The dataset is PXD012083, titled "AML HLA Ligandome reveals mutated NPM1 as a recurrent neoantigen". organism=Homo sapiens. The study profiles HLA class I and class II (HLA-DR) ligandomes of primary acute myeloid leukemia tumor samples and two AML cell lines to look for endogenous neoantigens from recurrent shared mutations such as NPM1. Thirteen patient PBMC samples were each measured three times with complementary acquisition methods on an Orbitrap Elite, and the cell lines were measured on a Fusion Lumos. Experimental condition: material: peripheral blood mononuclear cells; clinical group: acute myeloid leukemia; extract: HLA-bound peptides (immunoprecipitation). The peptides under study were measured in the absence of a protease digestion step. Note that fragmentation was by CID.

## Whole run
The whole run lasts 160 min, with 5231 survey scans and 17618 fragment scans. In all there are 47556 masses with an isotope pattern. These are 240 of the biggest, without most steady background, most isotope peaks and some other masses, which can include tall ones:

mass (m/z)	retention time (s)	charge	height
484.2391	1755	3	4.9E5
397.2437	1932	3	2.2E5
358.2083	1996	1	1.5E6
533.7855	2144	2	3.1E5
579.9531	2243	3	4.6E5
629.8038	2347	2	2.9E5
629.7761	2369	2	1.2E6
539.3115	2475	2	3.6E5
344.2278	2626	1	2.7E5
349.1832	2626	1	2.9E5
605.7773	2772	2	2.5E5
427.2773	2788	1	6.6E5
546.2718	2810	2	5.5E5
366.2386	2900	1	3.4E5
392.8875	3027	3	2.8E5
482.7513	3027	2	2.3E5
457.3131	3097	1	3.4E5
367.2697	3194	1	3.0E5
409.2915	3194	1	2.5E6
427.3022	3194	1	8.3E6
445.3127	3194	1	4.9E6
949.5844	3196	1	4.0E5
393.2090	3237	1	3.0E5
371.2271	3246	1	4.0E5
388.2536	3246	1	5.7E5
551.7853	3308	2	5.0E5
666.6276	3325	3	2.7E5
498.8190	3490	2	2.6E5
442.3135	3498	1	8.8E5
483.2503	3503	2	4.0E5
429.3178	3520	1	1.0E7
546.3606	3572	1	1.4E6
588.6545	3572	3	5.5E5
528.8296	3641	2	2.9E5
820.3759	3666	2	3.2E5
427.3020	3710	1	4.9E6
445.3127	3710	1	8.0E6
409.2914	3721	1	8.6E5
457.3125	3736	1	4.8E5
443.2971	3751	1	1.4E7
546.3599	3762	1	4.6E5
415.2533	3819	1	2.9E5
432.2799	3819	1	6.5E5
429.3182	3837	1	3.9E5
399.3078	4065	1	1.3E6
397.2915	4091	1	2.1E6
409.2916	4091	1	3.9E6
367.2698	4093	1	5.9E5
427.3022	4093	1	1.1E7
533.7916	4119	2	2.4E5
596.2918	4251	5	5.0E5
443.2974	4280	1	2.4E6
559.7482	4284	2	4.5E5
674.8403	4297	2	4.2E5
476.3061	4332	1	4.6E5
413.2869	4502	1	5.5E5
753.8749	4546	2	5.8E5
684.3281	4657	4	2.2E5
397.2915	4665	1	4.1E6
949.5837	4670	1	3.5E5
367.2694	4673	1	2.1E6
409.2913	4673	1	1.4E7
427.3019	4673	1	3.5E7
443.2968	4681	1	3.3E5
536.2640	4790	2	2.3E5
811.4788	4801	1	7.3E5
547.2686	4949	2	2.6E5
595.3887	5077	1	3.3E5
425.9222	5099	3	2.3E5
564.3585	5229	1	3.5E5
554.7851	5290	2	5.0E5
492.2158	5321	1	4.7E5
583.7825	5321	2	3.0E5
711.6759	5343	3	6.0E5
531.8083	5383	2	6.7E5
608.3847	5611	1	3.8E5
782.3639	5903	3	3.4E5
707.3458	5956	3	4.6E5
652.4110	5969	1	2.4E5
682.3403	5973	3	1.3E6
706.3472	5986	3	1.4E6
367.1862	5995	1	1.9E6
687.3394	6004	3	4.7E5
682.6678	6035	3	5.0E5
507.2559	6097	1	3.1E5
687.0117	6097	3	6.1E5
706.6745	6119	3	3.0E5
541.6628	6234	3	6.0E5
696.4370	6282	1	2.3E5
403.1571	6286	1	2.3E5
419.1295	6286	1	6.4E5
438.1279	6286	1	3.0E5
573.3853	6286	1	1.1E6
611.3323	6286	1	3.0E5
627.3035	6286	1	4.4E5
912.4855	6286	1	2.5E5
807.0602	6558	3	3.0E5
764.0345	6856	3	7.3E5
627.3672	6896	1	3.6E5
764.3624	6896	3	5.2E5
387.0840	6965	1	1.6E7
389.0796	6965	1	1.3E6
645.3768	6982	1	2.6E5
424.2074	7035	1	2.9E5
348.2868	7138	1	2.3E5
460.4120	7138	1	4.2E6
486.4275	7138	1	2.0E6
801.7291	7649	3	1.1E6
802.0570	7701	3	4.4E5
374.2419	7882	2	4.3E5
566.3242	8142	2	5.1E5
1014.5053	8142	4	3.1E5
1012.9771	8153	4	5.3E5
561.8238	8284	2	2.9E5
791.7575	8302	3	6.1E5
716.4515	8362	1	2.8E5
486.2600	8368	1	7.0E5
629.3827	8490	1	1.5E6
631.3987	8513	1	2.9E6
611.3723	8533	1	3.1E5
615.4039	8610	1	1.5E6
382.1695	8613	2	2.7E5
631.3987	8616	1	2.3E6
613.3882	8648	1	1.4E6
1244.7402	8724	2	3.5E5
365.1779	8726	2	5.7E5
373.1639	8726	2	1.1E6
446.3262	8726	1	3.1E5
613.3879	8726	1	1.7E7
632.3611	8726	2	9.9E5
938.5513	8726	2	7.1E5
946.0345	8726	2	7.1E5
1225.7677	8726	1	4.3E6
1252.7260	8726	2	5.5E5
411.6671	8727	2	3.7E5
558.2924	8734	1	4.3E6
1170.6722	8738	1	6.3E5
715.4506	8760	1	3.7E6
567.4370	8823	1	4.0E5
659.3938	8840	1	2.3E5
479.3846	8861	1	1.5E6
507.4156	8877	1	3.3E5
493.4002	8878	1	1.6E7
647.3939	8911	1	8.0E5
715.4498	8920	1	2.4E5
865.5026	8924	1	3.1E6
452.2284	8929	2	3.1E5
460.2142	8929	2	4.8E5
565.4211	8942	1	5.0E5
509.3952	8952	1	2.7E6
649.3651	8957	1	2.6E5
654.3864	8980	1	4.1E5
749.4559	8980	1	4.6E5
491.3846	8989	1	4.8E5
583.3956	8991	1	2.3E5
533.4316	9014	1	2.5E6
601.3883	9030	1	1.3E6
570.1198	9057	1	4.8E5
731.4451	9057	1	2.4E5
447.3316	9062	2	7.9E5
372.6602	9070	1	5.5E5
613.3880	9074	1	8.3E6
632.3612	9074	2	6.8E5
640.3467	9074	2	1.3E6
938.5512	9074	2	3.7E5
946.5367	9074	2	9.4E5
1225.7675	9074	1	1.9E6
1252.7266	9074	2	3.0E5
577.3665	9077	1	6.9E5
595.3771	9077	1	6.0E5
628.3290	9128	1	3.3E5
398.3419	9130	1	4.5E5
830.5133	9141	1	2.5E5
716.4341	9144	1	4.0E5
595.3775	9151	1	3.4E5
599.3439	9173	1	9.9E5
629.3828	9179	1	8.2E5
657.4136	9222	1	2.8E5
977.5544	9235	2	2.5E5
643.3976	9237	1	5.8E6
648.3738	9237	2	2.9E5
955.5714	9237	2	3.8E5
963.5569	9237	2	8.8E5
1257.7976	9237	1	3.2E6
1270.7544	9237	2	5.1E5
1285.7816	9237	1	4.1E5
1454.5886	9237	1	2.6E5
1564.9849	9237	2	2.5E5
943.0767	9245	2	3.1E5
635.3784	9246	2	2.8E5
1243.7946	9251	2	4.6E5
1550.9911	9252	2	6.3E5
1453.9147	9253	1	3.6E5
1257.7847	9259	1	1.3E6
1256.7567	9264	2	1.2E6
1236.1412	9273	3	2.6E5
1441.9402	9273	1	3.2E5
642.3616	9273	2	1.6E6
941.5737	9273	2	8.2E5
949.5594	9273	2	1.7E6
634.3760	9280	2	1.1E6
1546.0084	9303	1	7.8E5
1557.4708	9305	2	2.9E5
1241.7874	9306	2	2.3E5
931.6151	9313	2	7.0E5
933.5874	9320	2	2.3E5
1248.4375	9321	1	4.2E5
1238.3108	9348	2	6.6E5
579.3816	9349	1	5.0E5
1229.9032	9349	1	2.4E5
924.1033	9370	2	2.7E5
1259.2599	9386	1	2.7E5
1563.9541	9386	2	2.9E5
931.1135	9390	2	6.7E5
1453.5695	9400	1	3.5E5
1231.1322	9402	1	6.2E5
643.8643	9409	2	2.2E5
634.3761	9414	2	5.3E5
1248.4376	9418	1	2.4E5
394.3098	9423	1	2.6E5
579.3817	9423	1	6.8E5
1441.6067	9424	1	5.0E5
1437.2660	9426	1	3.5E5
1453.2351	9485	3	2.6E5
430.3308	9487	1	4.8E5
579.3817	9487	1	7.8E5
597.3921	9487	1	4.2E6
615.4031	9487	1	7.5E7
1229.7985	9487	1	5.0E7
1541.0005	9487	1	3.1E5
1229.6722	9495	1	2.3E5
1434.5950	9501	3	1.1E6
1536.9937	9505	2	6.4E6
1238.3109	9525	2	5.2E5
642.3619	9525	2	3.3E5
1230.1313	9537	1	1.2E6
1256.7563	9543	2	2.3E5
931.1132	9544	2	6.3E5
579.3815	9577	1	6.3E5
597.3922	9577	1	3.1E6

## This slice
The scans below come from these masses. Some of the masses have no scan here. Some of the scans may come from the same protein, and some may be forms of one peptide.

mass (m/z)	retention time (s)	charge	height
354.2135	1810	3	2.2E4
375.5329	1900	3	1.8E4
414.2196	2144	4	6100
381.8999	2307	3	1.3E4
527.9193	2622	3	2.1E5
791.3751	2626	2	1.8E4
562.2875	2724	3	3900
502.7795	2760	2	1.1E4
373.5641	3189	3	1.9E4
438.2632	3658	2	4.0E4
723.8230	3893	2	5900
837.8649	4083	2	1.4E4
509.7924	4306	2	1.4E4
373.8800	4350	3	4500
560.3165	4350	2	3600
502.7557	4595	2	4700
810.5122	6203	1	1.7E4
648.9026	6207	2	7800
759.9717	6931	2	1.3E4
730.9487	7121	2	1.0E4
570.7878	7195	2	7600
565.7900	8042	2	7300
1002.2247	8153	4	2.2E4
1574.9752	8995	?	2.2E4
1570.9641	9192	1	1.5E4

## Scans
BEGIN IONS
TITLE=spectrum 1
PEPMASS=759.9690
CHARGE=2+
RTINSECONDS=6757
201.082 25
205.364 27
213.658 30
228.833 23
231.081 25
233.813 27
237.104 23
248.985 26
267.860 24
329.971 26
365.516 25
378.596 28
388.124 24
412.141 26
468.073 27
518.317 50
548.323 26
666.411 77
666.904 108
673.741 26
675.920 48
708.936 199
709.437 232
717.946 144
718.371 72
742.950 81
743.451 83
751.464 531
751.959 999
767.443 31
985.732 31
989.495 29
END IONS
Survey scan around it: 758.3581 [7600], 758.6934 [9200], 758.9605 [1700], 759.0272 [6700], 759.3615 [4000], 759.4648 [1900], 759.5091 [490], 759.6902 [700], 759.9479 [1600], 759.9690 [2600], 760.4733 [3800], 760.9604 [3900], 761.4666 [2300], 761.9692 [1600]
What each peak is: none made
Proposed peptide: not identified

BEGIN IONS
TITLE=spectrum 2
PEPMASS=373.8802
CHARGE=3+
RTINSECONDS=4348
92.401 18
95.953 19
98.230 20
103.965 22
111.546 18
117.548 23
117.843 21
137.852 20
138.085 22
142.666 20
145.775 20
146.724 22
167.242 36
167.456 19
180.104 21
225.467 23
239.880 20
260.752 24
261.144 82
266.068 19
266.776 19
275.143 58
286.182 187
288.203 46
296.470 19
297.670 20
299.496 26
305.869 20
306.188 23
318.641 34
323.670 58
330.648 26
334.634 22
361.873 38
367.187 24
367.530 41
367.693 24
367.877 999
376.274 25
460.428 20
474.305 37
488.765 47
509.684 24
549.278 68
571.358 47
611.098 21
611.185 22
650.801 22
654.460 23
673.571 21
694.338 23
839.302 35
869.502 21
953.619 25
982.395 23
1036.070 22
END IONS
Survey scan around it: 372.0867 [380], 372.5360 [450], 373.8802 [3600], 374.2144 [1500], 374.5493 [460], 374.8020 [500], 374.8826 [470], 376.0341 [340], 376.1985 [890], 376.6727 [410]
What each peak is:
| m/z | ion |
|---|---|
| 288.203 | y(2) |
| 474.305 | y(4) |
| 571.358 | y(5) |
| 286.182 | y(5)^2 |
| 549.278 | b(5) |
| 275.143 | b(5)^2 |
| 323.670 | b(6)^2 |
| 367.187 | b(7)^2 |
| 367.877 | precursor-18^3 |
Proposed peptide: STRGFPSVLR
Certainty: 90%
Could also be: none
Protein: Immunoglobulin heavy constant mu (IGHM, P01871) (or a close relative)

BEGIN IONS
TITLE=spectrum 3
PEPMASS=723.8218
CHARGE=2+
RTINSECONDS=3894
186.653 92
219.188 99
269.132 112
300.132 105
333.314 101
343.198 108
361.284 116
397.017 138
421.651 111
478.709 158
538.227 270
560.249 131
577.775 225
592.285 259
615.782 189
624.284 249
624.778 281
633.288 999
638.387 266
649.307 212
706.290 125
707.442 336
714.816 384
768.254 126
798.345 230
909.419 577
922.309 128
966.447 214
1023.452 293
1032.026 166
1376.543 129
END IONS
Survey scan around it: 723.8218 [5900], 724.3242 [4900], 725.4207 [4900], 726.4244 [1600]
What each peak is:
| m/z | ion |
|---|---|
| 538.227 | y(6) |
| 798.345 | y(8) |
| 592.285 | b(6) |
| 649.307 | b(7) |
| 909.419 | b(9) |
| 966.447 | b(10) |
| 633.288 | b(14)^2 |
| 560.249 | b(13)-18^2 |
| 624.284 | b(14)-18^2 |
| 624.778 | b(14)-17^2 |
| 714.816 | precursor-18^2 |
| 300.132 | int(GGGQ) |
Proposed peptide: FGGRSSGPYGGGGQY
Certainty: 90%
Could also be: none
Protein: Heterogeneous nuclear ribonucleoprotein A1 (HNRNPA1, P09651) (or a close relative)

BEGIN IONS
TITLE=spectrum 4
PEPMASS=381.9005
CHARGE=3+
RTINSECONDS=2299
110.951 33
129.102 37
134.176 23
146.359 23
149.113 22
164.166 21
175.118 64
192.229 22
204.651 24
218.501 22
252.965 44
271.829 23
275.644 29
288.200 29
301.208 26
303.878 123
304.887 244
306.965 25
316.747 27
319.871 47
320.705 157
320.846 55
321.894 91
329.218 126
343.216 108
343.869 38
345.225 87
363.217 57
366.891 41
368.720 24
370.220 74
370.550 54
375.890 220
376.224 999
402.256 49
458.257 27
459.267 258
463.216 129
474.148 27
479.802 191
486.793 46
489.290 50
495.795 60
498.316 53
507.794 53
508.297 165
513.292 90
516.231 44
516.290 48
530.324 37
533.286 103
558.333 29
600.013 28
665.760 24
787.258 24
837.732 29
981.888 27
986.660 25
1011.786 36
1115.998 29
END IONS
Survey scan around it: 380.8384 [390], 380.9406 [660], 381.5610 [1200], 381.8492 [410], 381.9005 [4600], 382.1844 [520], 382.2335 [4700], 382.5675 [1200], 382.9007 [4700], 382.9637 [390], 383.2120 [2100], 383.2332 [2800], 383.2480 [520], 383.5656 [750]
What each peak is:
| m/z | ion |
|---|---|
| 175.118 | y(1) |
| 288.200 | y(2) |
| 345.225 | y(3) |
| 459.267 | y(4) |
| 558.333 | y(5) |
| 508.297 | y(9)^2 |
| 343.216 | b(6)^2 |
| 375.890 | precursor-18^3 |
| 376.224 | precursor-17^3 |
| 458.257 | int(TKDI) |
Proposed peptide: KTKDIVNGLR
Certainty: 99%
Could also be: none
Protein: F-actin-capping protein subunit beta (CAPZB, P47756)

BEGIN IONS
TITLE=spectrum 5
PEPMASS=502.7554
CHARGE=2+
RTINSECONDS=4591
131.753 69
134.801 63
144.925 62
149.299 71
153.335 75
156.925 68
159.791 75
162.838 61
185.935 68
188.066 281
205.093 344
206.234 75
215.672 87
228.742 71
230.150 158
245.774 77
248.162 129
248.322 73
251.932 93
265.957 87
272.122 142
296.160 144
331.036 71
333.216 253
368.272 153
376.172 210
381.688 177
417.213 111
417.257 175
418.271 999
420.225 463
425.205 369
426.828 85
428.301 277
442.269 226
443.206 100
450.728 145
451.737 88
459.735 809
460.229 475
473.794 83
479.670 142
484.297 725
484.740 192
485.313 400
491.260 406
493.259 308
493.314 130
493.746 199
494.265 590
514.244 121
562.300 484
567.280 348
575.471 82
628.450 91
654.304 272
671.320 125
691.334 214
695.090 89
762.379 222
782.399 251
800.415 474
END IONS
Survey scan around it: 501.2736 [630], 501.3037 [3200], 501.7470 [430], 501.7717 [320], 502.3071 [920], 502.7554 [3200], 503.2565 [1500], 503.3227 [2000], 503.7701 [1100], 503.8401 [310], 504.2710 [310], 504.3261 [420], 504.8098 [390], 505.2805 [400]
What each peak is:
| m/z | ion |
|---|---|
| 420.225 | y(3) |
| 491.260 | y(4) |
| 562.300 | y(5) |
| 691.334 | y(6) |
| 762.379 | y(7) |
| 381.688 | y(7)^2 |
| 443.206 | b(4) |
| 514.244 | b(5) |
| 800.415 | b(8) |
| 296.160 | b(3)-18 |
| 425.205 | b(4)-18 |
| 567.280 | b(6)-18 |
| 654.304 | b(7)-18 |
| 782.399 | b(8)-18 |
| 493.746 | precursor-18^2 |
| 272.122 | int(AEA) |
Proposed peptide: ELAEAASKW
Certainty: 99%
Could also be: none
Protein: Periphilin-1 (PPHLN1, Q8NEY8)

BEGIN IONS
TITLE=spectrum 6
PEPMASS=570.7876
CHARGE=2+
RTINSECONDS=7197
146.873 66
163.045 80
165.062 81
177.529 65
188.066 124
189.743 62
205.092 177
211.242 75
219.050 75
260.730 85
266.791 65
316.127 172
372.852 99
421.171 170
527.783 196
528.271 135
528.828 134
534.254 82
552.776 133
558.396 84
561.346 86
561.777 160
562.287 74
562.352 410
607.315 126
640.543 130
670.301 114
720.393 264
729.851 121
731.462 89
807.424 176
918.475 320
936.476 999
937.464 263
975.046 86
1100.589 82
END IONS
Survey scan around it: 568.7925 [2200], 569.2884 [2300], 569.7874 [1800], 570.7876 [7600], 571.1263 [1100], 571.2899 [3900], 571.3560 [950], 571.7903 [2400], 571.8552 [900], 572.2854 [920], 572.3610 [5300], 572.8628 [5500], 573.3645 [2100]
What each peak is:
| m/z | ion |
|---|---|
| 205.092 | y(1) |
| 421.171 | y(3) |
| 534.254 | y(4) |
| 607.315 | b(5) |
| 720.393 | b(6) |
| 807.424 | b(7) |
| 936.476 | b(8) |
| 316.127 | y(2)-18 |
| 918.475 | b(8)-18 |
| 561.777 | precursor-18^2 |
Proposed peptide: EVHIQLSEW
Certainty: 98%
Could also be: none
Protein: Focadhesin (FOCAD, Q5VW36)

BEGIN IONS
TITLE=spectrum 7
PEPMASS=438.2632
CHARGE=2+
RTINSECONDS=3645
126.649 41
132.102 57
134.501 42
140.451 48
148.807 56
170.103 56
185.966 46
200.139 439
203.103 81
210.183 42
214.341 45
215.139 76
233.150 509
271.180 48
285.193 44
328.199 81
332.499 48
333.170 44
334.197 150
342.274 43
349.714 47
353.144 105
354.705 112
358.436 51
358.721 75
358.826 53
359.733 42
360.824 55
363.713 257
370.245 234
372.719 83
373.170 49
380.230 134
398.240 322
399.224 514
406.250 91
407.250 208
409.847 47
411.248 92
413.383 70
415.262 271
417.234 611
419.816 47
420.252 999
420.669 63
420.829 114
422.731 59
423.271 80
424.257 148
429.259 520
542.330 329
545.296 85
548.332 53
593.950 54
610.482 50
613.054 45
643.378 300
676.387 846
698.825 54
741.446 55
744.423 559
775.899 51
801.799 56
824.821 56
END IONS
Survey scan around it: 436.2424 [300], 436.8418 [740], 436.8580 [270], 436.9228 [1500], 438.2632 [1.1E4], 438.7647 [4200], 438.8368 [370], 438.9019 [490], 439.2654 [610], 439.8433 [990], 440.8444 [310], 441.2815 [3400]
What each peak is:
| m/z | ion |
|---|---|
| 132.102 | y(1) |
| 233.150 | y(2) |
| 334.197 | y(3) |
| 548.332 | y(5) |
| 676.387 | y(7) |
| 200.139 | b(2) |
| 271.180 | b(3) |
| 328.199 | b(4) |
| 542.330 | b(6) |
| 643.378 | b(7) |
| 744.423 | b(8) |
| 372.719 | b(8)^2 |
| 215.139 | y(2)-18 |
| 417.234 | y(4)-18 |
| 423.271 | b(5)-18 |
| 424.257 | b(5)-17 |
| 363.713 | b(8)-18^2 |
| 429.259 | precursor-18^2 |
| 203.103 | int(TT) |
| 370.245 | int(KAGI) |
Proposed peptide: AKAGITTTL
Certainty: 70%
Could also be: AKQLTTTI, 15%; something else, 15%
The fragments do not clearly separate these candidates.
Protein: DNA replication licensing factor MCM5 (MCM5, P33992), if the peptide is right

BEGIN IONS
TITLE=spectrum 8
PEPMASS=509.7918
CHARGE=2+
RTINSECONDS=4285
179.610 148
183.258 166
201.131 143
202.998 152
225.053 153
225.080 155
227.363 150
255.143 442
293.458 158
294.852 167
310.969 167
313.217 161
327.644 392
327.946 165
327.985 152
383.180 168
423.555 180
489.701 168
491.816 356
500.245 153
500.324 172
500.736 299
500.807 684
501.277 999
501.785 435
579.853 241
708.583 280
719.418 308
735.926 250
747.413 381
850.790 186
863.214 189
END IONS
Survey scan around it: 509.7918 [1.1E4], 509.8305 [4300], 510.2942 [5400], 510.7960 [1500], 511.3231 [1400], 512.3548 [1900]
What each peak is: none made
Proposed peptide: unidentified

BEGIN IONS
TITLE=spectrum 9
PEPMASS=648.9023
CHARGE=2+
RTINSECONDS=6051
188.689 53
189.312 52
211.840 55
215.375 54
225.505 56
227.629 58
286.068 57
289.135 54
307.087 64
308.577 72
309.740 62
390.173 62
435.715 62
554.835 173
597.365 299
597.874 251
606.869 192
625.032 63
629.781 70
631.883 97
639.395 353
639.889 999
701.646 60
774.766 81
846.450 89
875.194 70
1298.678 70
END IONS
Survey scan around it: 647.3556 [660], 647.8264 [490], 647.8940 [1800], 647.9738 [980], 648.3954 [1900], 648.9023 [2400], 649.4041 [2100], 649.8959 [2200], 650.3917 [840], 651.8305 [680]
What each peak is: none made
Proposed peptide: unknown

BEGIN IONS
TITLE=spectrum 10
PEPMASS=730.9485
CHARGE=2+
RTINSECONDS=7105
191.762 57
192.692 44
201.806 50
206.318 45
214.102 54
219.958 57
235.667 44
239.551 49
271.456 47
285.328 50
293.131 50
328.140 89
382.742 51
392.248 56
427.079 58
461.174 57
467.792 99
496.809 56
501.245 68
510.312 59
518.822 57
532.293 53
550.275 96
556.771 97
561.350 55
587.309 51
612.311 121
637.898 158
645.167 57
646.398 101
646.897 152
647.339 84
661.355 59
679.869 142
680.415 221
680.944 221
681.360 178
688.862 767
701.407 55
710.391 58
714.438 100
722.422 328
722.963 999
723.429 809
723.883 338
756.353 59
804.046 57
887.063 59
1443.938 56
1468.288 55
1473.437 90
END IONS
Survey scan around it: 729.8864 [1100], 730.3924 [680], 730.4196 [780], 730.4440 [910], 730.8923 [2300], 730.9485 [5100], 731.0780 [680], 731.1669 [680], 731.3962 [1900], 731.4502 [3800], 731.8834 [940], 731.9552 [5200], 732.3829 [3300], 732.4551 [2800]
What each peak is: none made
Proposed peptide: unknown

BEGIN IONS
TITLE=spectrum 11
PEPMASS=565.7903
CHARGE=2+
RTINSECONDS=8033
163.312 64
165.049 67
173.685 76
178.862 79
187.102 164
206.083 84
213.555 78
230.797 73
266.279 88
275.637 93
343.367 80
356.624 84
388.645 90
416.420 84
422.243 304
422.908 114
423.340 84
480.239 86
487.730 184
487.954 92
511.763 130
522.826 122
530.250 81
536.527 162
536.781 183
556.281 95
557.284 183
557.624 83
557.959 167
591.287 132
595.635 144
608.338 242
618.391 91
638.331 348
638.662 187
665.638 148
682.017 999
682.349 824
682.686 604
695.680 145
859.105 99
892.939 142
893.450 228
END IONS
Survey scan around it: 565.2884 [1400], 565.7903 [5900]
What each peak is: none made
Proposed peptide: unidentified

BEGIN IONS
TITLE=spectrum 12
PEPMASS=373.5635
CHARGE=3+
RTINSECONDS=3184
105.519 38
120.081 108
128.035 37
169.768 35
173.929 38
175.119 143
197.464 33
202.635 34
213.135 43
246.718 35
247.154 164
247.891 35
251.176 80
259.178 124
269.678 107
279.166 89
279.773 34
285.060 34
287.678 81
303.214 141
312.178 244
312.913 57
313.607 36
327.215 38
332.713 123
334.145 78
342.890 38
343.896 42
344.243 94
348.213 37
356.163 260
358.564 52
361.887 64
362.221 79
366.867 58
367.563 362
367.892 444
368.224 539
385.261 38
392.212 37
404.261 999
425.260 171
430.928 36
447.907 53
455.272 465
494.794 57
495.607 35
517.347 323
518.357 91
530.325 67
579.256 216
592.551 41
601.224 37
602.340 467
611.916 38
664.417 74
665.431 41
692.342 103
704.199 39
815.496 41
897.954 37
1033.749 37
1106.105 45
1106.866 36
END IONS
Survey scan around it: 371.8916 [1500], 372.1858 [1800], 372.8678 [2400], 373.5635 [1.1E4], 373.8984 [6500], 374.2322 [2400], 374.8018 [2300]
What each peak is:
| m/z | ion |
|---|---|
| 175.119 | y(1) |
| 303.214 | y(2) |
| 404.261 | y(3) |
| 202.635 | y(3)^2 |
| 517.347 | y(4) |
| 259.178 | y(4)^2 |
| 664.417 | y(5) |
| 332.713 | y(5)^2 |
| 327.215 | b(3) |
| 455.272 | b(4) |
| 602.340 | b(5) |
| 367.563 | precursor-18^3 |
| 367.892 | precursor-17^3 |
| 120.081 | imm. F |
| 368.224 | precursor-17^3 iso1 |
Proposed peptide: RLGQFLTKR
Certainty: 99%
Could also be: none
Protein: Potassium channel subfamily K member 5 (KCNK5, O95279)

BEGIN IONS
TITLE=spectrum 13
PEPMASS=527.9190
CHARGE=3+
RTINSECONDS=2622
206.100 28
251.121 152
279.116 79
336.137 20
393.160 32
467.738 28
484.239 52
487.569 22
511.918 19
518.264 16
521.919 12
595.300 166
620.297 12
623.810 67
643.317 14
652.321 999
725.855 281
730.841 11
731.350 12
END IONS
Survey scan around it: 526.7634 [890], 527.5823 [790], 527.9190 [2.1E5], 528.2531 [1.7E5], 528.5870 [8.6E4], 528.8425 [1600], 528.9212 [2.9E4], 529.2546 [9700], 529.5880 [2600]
What each peak is:
| m/z | ion |
|---|---|
| 620.297 | y(6) |
| 467.738 | y(9)^2 |
| 518.264 | y(10)^2 |
| 595.300 | y(12)^2 |
| 623.810 | y(13)^2 |
| 652.321 | y(14)^2 |
| 725.855 | y(15)^2 |
| 484.239 | y(15)^3 |
| 279.116 | b(2) |
| 336.137 | b(3) |
| 393.160 | b(4) |
| 643.317 | y(14)-18^2 |
| 251.121 | a(2) |
| 521.919 | precursor-18^3 |
Proposed peptide: MFGGPGTASRPSSSRS
Certainty: 90%
Could also be: none
Protein: Vimentin (VIM, P08670)

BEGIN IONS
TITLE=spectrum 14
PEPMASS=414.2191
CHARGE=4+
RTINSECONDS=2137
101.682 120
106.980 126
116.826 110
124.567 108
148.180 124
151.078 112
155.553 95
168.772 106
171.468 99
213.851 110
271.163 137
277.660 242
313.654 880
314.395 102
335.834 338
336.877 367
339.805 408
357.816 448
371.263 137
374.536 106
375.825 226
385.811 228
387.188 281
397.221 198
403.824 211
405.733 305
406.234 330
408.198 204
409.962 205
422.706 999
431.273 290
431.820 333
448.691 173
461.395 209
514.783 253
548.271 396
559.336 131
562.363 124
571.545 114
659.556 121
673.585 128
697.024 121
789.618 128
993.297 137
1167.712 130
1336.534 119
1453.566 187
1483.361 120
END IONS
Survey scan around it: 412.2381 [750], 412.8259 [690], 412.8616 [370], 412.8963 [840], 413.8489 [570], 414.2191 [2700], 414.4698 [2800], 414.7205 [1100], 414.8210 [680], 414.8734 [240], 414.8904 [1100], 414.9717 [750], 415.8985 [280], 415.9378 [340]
What each peak is:
| m/z | ion |
|---|---|
| 431.273 | y(3) |
| 559.336 | y(4) |
| 405.733 | y(7)^2 |
| 514.783 | y(9)^2 |
| 313.654 | b(5)^2 |
| 387.188 | b(6)^2 |
| 422.706 | b(7)^2 |
| 548.271 | b(10)^2 |
| 397.221 | y(7)-17^2 |
| 409.962 | precursor-17^4 |
Proposed peptide: [-17.0265]-QSRRDFAPPGQQKR
Certainty: 90%
Could also be: none
Protein: Voltage-gated monoatomic cation channel TMEM109 (TMEM109, Q9BVC6)

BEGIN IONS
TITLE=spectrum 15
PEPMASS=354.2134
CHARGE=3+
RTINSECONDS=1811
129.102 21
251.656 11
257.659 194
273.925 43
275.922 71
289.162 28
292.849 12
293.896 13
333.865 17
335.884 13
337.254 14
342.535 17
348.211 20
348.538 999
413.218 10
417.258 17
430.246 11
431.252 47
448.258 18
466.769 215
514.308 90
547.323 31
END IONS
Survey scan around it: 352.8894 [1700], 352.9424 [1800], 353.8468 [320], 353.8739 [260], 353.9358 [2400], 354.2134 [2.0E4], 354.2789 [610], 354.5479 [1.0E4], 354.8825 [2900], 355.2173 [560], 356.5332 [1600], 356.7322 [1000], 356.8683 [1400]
What each peak is:
| m/z | ion |
|---|---|
| 289.162 | y(2) |
| 417.258 | y(3) |
| 514.308 | y(4) |
| 257.659 | y(4)^2 |
| 431.252 | y(7)^2 |
| 466.769 | y(8)^2 |
| 448.258 | b(4) |
| 547.323 | b(5) |
| 430.246 | b(4)-18 |
| 348.211 | precursor-18^3 |
| 348.538 | precursor-17^3 |
Proposed peptide: KAFTVPKNR
Certainty: 99%
Could also be: none
Protein: Transcriptional activator Myb (MYB, P10242)

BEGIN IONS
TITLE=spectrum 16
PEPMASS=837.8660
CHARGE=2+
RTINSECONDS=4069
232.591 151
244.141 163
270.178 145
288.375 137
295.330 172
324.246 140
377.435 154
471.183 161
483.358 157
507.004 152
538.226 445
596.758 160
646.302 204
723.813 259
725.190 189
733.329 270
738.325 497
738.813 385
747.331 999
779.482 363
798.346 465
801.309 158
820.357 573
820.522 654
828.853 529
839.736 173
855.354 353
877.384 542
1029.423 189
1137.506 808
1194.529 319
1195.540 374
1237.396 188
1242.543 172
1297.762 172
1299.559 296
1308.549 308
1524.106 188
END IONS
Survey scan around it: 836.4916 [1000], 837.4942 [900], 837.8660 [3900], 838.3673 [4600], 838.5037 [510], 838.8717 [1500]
Relative to scan 3, this peptide measures about 228.09 Da heavier. The peaks in common include scan 3's y(6) and y(8). Shifted by that mass, divided by the ion's charge: that scan's b(6) to 820.357 (b(9) here), b(7) to 877.384 (b(10) here), b(9) to 1137.506 (b(12) here), b(10) to 1194.529 (b(13) here), b(14)^2 to 747.331 (b(17)^2 here).
What each peak is:
| m/z | ion |
|---|---|
| 538.226 | y(6) |
| 798.346 | y(8) |
| 855.354 | y(9) |
| 1029.423 | y(11) |
| 1242.543 | y(13) |
| 1299.559 | y(14) |
| 723.813 | y(15)^2 |
| 646.302 | b(7) |
| 733.329 | b(8) |
| 820.357 | b(9) |
| 877.384 | b(10) |
| 1137.506 | b(12) |
| 1194.529 | b(13) |
| 1308.549 | b(15) |
| 747.331 | b(17)^2 |
| 738.325 | b(17)-18^2 |
| 738.813 | b(17)-17^2 |
| 828.853 | precursor-18^2 |
| 244.141 | int(RS) |
| 1195.540 | b(13) iso1 |
Proposed peptide: GGNFGGRSSGPYGGGGQY
Certainty: 99%
Could also be: none
Protein: Heterogeneous nuclear ribonucleoprotein A1 (HNRNPA1, P09651) (or a close relative)

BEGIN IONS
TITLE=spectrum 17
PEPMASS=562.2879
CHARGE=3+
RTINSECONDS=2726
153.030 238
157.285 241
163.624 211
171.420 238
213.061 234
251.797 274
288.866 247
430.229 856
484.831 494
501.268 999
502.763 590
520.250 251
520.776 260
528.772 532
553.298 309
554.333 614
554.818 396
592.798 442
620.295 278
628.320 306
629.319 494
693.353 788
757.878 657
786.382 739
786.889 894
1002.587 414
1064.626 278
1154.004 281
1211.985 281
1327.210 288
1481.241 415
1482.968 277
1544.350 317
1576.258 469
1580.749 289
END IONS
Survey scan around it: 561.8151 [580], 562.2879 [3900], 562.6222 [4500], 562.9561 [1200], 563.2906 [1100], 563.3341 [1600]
What each peak is:
| m/z | ion |
|---|---|
| 430.229 | y(4) |
| 501.268 | y(5) |
| 629.319 | y(6) |
| 693.353 | y(13)^2 |
| 757.878 | y(14)^2 |
| 786.382 | y(15)^2 |
| 528.772 | b(10)^2 |
| 592.798 | b(11)^2 |
| 628.320 | b(12)^2 |
| 520.250 | b(10)-17^2 |
| 786.889 | y(15)^2 iso1 |
Proposed peptide: LGEAQKLNDSQAPKAD
Certainty: 90%
Could also be: none
Protein: Immunoglobulin G-binding protein A (spa, P38507, Staphylococcus aureus), a common contaminant

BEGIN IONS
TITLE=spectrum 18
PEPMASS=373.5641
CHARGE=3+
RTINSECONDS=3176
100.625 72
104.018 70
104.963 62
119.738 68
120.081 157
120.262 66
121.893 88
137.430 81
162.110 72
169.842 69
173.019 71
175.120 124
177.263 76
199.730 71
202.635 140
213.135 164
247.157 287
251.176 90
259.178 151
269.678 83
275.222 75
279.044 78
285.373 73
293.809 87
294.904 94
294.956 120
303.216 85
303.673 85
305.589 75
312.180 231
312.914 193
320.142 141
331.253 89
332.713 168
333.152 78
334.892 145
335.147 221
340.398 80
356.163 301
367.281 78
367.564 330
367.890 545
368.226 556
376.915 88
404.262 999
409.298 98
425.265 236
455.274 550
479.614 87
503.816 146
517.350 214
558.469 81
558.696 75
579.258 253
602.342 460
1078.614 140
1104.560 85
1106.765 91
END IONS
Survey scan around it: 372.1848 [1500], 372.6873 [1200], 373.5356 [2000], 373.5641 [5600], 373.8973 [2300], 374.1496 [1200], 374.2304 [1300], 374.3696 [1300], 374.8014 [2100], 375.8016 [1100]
The same precursor as scan 12 and at about the same time. The peaks in common include scan 12's b(5), y(1), y(2), y(3), y(3)^2, y(4), y(4)^2 and y(5)^2.
What each peak is:
| m/z | ion |
|---|---|
| 175.120 | y(1) |
| 303.216 | y(2) |
| 404.262 | y(3) |
| 202.635 | y(3)^2 |
| 517.350 | y(4) |
| 259.178 | y(4)^2 |
| 332.713 | y(5)^2 |
| 455.274 | b(4) |
| 602.342 | b(5) |
| 367.564 | precursor-18^3 |
| 367.890 | precursor-17^3 |
| 120.081 | imm. F |
| 368.226 | precursor-17^3 iso1 |
Proposed peptide: RLGQFLTKR
Certainty: 99%
Could also be: none
Protein: Potassium channel subfamily K member 5 (KCNK5, O95279)

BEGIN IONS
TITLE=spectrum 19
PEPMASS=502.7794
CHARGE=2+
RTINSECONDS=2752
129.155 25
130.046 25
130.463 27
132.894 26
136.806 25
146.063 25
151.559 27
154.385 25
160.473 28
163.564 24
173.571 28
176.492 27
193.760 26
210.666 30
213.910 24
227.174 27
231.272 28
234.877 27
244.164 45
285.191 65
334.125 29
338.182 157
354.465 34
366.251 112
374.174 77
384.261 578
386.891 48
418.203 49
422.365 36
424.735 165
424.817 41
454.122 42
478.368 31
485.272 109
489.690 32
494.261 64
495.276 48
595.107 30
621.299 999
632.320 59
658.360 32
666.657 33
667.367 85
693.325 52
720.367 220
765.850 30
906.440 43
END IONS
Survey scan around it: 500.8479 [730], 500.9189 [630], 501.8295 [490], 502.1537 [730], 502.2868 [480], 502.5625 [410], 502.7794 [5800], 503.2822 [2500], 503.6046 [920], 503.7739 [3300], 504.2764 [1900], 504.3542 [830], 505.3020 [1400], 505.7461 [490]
What each peak is:
| m/z | ion |
|---|---|
| 338.182 | y(2) |
| 621.299 | y(5) |
| 720.367 | y(6) |
| 424.735 | y(7)^2 |
| 285.191 | b(3) |
| 384.261 | b(4) |
| 366.251 | b(4)-18 |
| 494.261 | precursor-17^2 |
Proposed peptide: GVKVPGEYR
Certainty: 95%
Could also be: none
Protein: Apoptosis-stimulating of p53 protein 2 (TP53BP2, Q13625)

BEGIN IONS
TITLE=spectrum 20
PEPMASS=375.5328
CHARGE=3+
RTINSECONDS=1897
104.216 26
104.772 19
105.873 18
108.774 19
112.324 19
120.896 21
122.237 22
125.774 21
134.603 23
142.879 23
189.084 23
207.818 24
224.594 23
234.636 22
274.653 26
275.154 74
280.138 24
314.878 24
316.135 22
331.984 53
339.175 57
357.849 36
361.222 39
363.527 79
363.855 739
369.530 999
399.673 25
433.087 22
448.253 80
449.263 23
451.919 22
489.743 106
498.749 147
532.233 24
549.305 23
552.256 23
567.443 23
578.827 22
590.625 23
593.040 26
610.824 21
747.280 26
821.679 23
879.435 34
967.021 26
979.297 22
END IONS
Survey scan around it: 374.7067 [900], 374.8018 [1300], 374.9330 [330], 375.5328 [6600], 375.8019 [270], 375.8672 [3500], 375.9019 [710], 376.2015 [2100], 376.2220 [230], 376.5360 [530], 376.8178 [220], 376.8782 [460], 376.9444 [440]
What each peak is:
| m/z | ion |
|---|---|
| 361.222 | y(3) |
| 448.253 | y(4) |
| 549.305 | y(5) |
| 275.154 | y(5)^2 |
| 498.749 | y(8)^2 |
| 339.175 | b(5)^2 |
| 489.743 | y(8)-18^2 |
| 280.138 | b(4)-17^2 |
| 369.530 | precursor-18^3 |
Proposed peptide: KYFHTSVSR
Certainty: 90%
Could also be: none
Protein: HLA class I histocompatibility antigen, alpha chain E (HLA-E, P13747)

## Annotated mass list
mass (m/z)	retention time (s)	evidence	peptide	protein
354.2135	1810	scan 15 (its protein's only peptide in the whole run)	KAFTVPKNR	MYB (rests on one peptide)
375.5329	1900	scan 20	KYFHTSVSR	HLA-E
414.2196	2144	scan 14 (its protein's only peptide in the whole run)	[-17.0265]-QSRRDFAPPGQQKR	TMEM109 (rests on one peptide)
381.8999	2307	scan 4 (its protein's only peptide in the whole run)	KTKDIVNGLR	CAPZB (rests on one peptide)
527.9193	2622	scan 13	MFGGPGTASRPSSSRS	VIM
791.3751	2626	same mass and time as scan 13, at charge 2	MFGGPGTASRPSSSRS	VIM
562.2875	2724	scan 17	LGEAQKLNDSQAPKAD	spa of Staphylococcus aureus, a contaminant
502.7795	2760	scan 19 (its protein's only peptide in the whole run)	GVKVPGEYR	TP53BP2 (rests on one peptide)
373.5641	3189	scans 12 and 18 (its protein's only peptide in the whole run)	RLGQFLTKR	KCNK5 (rests on one peptide)
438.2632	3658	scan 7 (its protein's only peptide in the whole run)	AKAGITTTL (uncertain)	MCM5, if the peptide is right (rests on one peptide)
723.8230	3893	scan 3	FGGRSSGPYGGGGQY	HNRNPA1 (or a close relative)
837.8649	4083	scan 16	GGNFGGRSSGPYGGGGQY	HNRNPA1 (or a close relative)
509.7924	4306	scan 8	no label	-
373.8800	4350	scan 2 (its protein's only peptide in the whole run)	STRGFPSVLR	IGHM (or a close relative) (rests on one peptide)
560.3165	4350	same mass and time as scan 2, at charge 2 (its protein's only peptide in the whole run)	STRGFPSVLR	IGHM (or a close relative) (rests on one peptide)
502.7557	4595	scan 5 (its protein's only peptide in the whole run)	ELAEAASKW	PPHLN1 (rests on one peptide)
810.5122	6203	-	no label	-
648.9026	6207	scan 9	no label	-
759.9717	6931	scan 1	no label	-
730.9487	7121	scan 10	no label	-
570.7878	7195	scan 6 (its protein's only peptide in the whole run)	EVHIQLSEW	FOCAD (rests on one peptide)
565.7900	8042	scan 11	no label	-
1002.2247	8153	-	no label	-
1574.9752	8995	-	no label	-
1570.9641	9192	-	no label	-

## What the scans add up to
- Scans 3 and 16: 2 peptides of Heterogeneous nuclear ribonucleoprotein A1 (HNRNPA1, P09651). These scans cover residues 330-347 of its 372 residues. Each could also come from a close relative.